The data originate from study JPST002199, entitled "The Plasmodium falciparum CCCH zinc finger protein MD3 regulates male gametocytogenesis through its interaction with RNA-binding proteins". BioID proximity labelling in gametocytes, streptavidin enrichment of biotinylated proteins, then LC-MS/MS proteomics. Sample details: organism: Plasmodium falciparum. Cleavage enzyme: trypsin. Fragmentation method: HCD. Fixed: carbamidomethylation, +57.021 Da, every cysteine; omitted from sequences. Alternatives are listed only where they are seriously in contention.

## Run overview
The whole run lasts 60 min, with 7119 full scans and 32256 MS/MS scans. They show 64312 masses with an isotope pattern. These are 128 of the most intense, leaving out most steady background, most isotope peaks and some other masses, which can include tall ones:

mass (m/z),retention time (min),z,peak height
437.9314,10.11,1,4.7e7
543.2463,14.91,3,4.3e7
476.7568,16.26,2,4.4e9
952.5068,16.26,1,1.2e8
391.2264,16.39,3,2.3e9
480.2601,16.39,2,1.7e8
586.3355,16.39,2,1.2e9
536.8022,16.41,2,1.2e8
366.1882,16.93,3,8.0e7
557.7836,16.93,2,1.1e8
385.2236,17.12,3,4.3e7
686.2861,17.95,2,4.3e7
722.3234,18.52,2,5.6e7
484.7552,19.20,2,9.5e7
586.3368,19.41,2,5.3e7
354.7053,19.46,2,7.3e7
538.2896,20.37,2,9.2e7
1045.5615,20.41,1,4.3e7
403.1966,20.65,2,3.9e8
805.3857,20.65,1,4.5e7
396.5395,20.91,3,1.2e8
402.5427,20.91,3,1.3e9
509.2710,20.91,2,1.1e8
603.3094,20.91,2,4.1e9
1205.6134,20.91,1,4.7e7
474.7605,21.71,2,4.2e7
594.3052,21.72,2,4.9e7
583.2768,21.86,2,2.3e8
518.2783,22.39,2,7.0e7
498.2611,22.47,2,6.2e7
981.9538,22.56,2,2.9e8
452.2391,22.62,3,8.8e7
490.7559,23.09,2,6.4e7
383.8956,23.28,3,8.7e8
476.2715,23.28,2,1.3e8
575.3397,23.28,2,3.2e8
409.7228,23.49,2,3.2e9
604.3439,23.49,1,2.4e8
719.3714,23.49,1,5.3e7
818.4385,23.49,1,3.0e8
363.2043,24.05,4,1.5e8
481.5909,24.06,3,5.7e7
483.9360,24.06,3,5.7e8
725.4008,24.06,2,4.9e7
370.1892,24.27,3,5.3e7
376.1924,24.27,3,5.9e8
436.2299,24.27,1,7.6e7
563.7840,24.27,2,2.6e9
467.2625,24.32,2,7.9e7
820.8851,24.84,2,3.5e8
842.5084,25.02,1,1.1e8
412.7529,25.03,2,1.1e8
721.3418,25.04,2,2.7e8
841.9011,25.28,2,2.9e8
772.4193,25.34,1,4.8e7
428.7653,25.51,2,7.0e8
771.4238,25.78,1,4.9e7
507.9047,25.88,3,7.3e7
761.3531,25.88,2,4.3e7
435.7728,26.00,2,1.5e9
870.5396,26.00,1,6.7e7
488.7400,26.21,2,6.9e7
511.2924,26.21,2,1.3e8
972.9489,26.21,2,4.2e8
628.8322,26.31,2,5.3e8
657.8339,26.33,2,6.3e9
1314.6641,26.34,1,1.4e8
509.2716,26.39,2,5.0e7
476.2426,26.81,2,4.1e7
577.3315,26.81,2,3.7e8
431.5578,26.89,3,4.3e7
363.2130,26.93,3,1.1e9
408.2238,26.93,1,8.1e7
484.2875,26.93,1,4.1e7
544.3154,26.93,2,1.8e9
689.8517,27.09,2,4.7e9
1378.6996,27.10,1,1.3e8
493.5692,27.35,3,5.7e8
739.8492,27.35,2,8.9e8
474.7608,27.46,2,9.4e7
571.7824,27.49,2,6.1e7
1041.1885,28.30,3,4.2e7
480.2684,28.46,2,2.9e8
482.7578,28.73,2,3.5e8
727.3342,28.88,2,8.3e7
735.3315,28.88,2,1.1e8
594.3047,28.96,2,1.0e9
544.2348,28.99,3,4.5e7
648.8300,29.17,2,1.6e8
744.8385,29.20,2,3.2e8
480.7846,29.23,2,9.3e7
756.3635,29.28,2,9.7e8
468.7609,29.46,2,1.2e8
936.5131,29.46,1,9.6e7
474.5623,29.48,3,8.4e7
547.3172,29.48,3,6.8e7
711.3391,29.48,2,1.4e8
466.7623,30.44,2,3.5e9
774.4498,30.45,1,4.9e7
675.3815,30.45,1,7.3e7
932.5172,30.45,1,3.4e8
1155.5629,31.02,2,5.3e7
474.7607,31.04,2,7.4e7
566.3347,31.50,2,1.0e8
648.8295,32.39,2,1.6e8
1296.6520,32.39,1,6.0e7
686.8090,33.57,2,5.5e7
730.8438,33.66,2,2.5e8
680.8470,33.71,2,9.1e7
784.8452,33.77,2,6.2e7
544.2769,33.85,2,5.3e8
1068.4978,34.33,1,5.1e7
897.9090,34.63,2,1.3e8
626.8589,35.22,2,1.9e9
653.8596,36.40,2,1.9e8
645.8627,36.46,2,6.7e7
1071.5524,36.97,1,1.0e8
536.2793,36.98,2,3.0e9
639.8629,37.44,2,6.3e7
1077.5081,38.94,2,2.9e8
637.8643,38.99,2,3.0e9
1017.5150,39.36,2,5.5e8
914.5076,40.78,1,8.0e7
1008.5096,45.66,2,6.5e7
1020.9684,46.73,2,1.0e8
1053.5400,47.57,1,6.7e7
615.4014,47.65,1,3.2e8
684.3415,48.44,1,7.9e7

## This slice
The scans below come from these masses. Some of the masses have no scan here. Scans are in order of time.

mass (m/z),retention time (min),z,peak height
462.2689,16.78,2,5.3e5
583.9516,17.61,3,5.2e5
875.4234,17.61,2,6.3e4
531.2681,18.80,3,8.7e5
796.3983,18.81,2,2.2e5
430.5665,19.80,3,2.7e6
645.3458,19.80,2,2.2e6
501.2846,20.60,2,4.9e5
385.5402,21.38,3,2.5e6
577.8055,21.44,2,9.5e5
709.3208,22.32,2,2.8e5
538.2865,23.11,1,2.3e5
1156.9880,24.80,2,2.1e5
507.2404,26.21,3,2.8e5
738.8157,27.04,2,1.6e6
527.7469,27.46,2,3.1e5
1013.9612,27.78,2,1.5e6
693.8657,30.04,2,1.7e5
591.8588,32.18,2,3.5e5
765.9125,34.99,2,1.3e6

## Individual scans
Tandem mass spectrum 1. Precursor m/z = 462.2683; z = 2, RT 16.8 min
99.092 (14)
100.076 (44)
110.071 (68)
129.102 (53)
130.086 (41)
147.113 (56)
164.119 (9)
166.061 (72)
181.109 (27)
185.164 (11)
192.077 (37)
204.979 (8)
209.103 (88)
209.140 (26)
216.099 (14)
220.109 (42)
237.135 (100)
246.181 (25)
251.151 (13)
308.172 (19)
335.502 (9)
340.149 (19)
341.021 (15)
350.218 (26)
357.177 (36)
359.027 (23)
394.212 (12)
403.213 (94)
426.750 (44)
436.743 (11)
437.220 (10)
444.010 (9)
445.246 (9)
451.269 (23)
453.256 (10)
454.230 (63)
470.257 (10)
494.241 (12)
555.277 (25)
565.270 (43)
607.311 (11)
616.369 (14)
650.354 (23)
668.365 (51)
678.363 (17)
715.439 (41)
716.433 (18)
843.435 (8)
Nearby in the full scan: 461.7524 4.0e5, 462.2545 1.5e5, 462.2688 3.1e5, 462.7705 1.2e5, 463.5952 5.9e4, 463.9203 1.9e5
Assignments: y(1) = 147.113, y(2) = 246.181, y(5) = 616.369, y(6) = 715.439, y(7)^2 = 426.750, b(2) = 209.103, b(3) = 308.172, b(4) = 437.220, b(5) = 565.270, b(6) = 678.363, y(1)-18 = 129.102, y(1)-17 = 130.086, a(2) = 181.109, prec-18^2 = 453.256, internal VEQ = 357.177, imm. H = 110.071
Peptide call: AHVEQIVK (almost certain)

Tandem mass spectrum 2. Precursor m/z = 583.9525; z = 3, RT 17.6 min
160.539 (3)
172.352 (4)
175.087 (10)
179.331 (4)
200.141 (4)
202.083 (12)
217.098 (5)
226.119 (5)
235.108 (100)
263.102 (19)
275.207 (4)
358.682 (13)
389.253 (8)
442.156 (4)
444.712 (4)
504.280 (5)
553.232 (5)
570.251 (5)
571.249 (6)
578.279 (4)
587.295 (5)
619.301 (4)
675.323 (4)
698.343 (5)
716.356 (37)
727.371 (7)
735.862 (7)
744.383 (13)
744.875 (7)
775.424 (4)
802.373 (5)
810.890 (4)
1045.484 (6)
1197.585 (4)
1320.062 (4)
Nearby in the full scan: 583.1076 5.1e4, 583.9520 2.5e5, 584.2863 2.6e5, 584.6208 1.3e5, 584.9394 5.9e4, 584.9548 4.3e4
Assignments: y(2) = 275.207, y(3) = 389.253, y(4) = 504.280, y(5) = 619.301, y(6) = 716.356, y(6)^2 = 358.682, y(9) = 1045.484, y(10)^2 = 587.295, y(13)^2 = 744.383, b(2) = 263.102, b(14)^2 = 802.373, y(6)-18 = 698.343, y(13)-17^2 = 735.862, a(2) = 235.108, prec-17^3 = 578.279, internal SN = 202.083, internal PDDN = 442.156, internal PDDNK = 570.251
Peptide call: DFSNLKNNTPDDNKK (almost certain)

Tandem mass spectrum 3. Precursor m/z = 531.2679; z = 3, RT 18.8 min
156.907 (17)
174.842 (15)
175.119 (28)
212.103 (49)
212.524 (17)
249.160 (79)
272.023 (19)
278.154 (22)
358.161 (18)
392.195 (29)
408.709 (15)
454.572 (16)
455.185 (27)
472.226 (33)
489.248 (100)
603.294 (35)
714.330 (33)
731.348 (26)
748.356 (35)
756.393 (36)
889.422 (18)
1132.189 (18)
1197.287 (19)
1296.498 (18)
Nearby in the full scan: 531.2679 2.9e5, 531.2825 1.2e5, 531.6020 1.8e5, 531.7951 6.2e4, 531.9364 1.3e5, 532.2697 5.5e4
Assignments: y(2) = 278.154, y(3) = 392.195, y(4) = 489.248, y(5) = 603.294, y(6) = 731.348, b(6) = 748.356, y(4)-17 = 472.226, y(6)-17 = 714.330, a(2) = 249.160, internal NP = 212.103
Peptide call: YIKDNNLQNPNMK (almost certain)

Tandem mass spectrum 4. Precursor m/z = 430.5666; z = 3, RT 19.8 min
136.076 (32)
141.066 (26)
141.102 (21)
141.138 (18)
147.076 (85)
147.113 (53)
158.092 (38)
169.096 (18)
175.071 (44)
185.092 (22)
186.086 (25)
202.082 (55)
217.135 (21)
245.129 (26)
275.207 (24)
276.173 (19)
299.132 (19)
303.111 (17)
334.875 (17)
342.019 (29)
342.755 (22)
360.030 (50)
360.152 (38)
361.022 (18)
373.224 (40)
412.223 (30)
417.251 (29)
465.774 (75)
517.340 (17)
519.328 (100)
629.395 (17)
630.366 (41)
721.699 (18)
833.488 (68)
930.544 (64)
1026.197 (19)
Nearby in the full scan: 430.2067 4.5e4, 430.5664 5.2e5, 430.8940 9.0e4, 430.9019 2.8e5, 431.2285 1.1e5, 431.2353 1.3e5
Assignments: y(1) = 147.113, y(2) = 275.207, y(4) = 519.328, y(7) = 833.488, y(7)^2 = 417.251, y(8) = 930.544, y(8)^2 = 465.774, b(2) = 175.071, b(4) = 360.152, y(5)-17 = 630.366, a(2) = 147.076, internal AP-28 = 141.102, internal NA-28 = 158.092, internal AP = 169.096, internal PS = 185.092, internal NA = 186.086, internal SN = 202.082, internal PF-28 = 217.135, internal PF = 245.129, internal FK = 276.173, internal PFK = 373.224
Peptide call: SSNAPSVQPFKK (almost certain)

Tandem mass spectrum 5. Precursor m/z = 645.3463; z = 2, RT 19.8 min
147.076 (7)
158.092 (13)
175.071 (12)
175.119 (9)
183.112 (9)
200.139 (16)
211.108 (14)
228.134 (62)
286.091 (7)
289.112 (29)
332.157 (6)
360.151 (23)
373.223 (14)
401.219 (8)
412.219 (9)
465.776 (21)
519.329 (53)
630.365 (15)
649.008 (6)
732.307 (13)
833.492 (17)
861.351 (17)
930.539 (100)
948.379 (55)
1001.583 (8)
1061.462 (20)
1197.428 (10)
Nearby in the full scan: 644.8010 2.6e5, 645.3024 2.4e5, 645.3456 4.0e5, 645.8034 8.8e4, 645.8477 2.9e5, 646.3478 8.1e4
The same neutral mass as scan 4, in a different charge state and at about the same time. The peaks in common include that scan's b(2), b(4), y(4), y(7), y(8) and y(8)^2.
Assignments: y(4) = 519.329, y(7) = 833.492, y(8) = 930.539, y(8)^2 = 465.776, y(9) = 1001.583, b(2) = 175.071, b(3) = 289.112, b(4) = 360.151, y(5)-17 = 630.365, a(2) = 147.076, a(4) = 332.157, internal PFK = 373.223, internal PSVQ = 412.219
Peptide call: SSNAPSVQPFKK (highly likely)
Likely also present: INISEGNCPER [z=2] - y(1) = 175.119, b(2) = 228.134, y(6) = 732.307, y(7) = 861.351, y(8) = 948.379, y(9) = 1061.462

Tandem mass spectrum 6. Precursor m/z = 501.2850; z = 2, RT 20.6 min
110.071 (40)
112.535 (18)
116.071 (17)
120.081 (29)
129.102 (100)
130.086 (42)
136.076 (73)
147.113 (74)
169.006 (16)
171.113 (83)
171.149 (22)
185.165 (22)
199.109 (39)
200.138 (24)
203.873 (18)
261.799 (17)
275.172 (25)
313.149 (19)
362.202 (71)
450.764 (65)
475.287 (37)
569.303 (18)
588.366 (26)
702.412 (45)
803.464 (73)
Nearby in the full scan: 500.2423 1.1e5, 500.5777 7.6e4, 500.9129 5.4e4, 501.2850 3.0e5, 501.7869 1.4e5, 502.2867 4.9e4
Assignments: y(1) = 147.113, y(2) = 275.172, y(3) = 362.202, y(4) = 475.287, y(5) = 588.366, y(6) = 702.412, y(7) = 803.464, y(8)^2 = 450.764, b(2) = 199.109, y(1)-18 = 129.102, y(1)-17 = 130.086, a(2) = 171.113, internal PTN = 313.149
Peptide call: TPTNIISQK (almost certain)

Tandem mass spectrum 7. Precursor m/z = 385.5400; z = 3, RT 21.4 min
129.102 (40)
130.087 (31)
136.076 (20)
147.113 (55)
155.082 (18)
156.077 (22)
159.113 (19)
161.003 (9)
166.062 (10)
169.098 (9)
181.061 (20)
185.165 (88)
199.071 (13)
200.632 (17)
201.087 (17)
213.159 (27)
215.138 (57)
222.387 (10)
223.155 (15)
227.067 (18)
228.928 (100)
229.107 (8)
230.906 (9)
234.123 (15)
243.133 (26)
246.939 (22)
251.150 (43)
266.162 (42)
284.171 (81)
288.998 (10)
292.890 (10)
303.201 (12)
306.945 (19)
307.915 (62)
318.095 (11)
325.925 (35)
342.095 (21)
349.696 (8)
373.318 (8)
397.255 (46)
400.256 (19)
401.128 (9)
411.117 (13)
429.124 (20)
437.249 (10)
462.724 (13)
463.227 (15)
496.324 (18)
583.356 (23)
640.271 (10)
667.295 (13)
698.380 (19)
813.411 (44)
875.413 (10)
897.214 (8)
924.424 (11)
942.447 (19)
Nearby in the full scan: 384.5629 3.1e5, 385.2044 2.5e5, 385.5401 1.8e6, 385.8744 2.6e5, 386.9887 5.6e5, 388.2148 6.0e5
Assignments: y(1) = 147.113, y(2) = 284.171, y(3) = 397.255, y(4) = 496.324, y(5) = 583.356, y(6) = 698.380, y(6)^2 = 349.696, y(7) = 813.411, y(8) = 942.447, b(2) = 213.159, y(1)-18 = 129.102, y(1)-17 = 130.087, y(2)-18 = 266.162, y(8)-18^2 = 462.724, a(2) = 185.165, internal DDS = 318.095, internal SVLH = 437.249, y(8)-18^2 iso1 = 463.227
Peptide call: VLEDDSVLHK (almost certain)

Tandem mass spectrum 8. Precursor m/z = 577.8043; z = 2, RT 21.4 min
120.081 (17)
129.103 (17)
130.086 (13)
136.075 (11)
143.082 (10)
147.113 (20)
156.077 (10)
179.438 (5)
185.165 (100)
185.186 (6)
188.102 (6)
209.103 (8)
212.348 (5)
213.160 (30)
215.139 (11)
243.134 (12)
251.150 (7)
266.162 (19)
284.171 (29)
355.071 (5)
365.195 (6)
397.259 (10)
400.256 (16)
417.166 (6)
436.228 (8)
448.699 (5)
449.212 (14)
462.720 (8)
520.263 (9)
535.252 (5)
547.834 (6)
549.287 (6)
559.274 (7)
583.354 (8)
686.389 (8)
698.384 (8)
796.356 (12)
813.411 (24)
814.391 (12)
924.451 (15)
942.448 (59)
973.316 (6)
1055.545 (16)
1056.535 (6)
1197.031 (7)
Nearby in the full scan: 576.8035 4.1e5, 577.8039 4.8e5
Same neutral mass as scan 7, at another charge and at about the same time. Recurring here: scan 7's b(2), y(1), y(2), y(3), y(5), y(6), y(7) and y(8).
Assignments: y(1) = 147.113, y(2) = 284.171, y(3) = 397.259, y(5) = 583.354, y(6) = 698.384, y(7) = 813.411, y(8) = 942.448, y(9) = 1055.545, b(2) = 213.160, y(1)-18 = 129.103, y(1)-17 = 130.086, y(2)-18 = 266.162, y(8)-18 = 924.451, y(8)-18^2 = 462.720, a(2) = 185.165, internal LE-28 = 215.139, internal LE = 243.134, internal LH = 251.150
Peptide call: VLEDDSVLHK (almost certain)

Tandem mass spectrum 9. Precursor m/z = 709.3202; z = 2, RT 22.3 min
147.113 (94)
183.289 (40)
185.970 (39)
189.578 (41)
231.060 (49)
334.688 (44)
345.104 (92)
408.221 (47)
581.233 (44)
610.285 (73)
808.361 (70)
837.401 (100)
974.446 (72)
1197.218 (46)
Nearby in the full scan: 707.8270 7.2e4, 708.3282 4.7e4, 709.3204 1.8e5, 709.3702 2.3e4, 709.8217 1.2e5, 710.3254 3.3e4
Assignments: y(1) = 147.113, y(3) = 408.221, y(5) = 610.285, y(7) = 837.401, b(2) = 231.060, b(3) = 345.104, b(5) = 581.233, b(7) = 808.361
Peptide call: DDNVHNISDNFK (almost certain)

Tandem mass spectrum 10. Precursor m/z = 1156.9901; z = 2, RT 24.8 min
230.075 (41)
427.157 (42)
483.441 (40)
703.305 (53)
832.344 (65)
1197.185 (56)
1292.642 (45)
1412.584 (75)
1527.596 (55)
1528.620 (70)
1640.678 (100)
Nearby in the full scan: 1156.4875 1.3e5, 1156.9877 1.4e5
Assignments: y(6) = 703.305, y(7) = 832.344, y(12) = 1412.584, y(13) = 1527.596, y(14) = 1640.678, b(2) = 230.075, b(4)-18 = 427.157
Peptide call: NDTNNILDSSYNEEGNENNR via the M+1 peak (highly likely)

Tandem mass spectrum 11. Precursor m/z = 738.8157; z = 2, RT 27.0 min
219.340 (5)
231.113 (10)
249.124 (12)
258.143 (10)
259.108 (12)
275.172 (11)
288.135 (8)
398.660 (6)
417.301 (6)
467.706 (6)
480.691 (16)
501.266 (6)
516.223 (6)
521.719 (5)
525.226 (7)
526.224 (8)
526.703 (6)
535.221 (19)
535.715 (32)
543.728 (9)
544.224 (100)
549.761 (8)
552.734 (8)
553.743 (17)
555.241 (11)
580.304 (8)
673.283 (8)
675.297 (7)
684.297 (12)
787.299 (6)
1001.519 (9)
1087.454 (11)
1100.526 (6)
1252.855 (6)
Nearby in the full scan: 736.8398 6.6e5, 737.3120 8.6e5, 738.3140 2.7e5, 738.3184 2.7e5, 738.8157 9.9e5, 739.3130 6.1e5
Assignments: none
Peptide call: unassigned

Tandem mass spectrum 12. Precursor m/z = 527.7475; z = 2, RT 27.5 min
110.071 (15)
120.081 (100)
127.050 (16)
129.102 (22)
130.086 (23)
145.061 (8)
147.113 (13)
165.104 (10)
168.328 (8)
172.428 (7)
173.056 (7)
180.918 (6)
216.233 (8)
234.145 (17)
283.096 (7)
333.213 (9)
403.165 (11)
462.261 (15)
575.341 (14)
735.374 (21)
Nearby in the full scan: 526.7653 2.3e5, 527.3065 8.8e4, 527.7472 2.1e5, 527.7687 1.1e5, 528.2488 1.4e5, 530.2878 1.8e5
Assignments: y(1) = 147.113, y(2) = 234.145, y(3) = 333.213, y(4) = 462.261, y(5) = 575.341, y(6) = 735.374, b(2) = 173.056, y(1)-18 = 129.102, y(1)-17 = 130.086, a(2) = 145.061, internal CLE = 403.165, imm. F = 120.081
Peptide call: GDFCLEVSK (almost certain)

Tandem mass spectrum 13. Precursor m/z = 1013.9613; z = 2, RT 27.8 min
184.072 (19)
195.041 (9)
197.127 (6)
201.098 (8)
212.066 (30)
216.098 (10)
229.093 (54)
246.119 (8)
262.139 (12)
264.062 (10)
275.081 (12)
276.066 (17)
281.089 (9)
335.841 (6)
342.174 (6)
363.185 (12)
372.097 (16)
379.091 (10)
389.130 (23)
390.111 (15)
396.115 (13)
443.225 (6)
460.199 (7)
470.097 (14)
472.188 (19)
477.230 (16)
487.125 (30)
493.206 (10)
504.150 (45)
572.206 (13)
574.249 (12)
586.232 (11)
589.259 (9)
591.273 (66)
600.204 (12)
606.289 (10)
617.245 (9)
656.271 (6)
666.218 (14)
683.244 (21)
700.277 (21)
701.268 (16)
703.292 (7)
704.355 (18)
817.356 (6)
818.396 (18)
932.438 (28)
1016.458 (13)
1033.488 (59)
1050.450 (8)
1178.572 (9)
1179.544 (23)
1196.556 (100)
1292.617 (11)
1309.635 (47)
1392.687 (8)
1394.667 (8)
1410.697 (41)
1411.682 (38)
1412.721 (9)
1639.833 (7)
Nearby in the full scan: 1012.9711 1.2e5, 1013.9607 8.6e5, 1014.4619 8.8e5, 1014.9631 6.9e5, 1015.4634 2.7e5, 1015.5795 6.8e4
Assignments: y(2) = 262.139, y(3) = 363.185, y(4) = 477.230, y(5) = 591.273, y(6) = 704.355, y(7) = 818.396, y(8) = 932.438, y(9) = 1033.488, y(10) = 1196.556, y(11) = 1309.635, y(12) = 1410.697, b(2) = 229.093, b(3) = 389.130, b(4) = 504.150, y(4)-17 = 460.199, y(5)-17 = 574.249, y(9)-17 = 1016.458, y(11)-17 = 1292.617, y(12)-18 = 1392.687, b(2)-17 = 212.066, b(3)-17 = 372.097, b(4)-17 = 487.125, b(5)-17 = 600.204, b(6)-18 = 700.277, a(2) = 201.098, internal TN = 216.098, internal NC = 275.081, internal CD = 276.066, internal NNI = 342.174, internal TNNI = 443.225, internal YTNN = 493.206
Peptide call: NNCDLTIYTNNINNTDK (almost certain)

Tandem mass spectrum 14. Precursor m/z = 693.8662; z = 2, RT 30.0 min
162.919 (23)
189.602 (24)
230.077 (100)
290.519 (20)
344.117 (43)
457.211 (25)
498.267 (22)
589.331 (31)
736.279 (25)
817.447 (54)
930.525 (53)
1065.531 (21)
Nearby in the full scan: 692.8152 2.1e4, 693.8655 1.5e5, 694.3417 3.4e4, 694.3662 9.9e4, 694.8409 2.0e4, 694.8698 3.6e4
Assignments: y(5) = 589.331, y(7) = 817.447, y(8) = 930.525, b(2) = 230.077, b(3) = 344.117, b(4) = 457.211
Peptide call: NDNIIIDTNNLK (highly likely)

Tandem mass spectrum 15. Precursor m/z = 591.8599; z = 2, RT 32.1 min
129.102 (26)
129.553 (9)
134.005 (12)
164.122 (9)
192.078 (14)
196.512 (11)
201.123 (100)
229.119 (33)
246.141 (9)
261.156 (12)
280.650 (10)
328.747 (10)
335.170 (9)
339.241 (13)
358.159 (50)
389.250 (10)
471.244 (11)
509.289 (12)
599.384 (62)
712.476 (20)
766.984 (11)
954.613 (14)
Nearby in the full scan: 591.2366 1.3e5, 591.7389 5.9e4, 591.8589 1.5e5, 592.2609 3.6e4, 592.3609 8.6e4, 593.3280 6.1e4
Assignments: y(2) = 261.156, y(3) = 389.250, y(5) = 599.384, y(6) = 712.476, y(8) = 954.613, b(2) = 229.119, b(3) = 358.159, b(4) = 471.244, y(1)-18 = 129.102, a(2) = 201.123, internal PLK = 339.241
Peptide call: DIEIIPLKNK (almost certain)

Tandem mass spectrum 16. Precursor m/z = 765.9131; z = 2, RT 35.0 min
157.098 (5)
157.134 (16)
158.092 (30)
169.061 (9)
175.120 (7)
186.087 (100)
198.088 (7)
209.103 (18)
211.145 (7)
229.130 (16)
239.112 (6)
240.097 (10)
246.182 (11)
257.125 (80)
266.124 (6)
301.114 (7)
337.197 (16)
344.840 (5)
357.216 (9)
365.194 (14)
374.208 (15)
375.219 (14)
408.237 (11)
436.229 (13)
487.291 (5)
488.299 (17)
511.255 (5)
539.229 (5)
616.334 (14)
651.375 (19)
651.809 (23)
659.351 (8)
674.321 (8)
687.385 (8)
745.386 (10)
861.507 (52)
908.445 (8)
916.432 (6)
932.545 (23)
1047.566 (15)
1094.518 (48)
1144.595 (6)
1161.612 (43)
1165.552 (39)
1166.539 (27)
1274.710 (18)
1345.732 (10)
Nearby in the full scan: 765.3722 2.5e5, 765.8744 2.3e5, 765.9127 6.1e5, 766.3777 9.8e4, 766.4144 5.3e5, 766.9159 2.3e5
Assignments: y(2) = 246.182, y(3) = 375.219, y(4) = 488.299, y(5) = 651.375, y(7) = 861.507, y(8) = 932.545, y(9) = 1047.566, y(10) = 1161.612, y(11) = 1274.710, y(12) = 1345.732, b(2) = 186.087, b(3) = 257.125, y(3)-18 = 357.216, y(10)-17 = 1144.595, b(2)-17 = 169.061, b(3)-18 = 239.112, b(3)-17 = 240.097, a(2) = 158.092, a(3) = 229.130, internal PL = 211.145, internal NDA = 301.114, internal PLY = 374.208, internal PLYI = 487.291, internal PLYIE = 616.334
Peptide call: NAAINDAPLYIEVK (almost certain)

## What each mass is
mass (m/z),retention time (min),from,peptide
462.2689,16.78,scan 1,AHVEQIVK
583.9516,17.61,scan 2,DFSNLKNNTPDDNKK
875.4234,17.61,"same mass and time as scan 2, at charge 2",DFSNLKNNTPDDNKK
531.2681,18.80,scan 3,YIKDNNLQNPNMK
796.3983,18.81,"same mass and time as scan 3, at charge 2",YIKDNNLQNPNMK
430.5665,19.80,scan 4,SSNAPSVQPFKK
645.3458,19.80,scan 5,SSNAPSVQPFKK
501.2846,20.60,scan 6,TPTNIISQK
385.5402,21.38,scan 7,VLEDDSVLHK
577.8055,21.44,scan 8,VLEDDSVLHK
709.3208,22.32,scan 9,DDNVHNISDNFK
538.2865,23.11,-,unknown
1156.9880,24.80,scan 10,NDTNNILDSSYNEEGNENNR via the M+1 peak
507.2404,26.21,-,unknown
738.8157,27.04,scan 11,unknown
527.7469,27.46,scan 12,GDFCLEVSK
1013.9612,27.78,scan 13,NNCDLTIYTNNINNTDK
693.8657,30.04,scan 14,NDNIIIDTNNLK
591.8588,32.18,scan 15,DIEIIPLKNK
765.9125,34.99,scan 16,NAAINDAPLYIEVK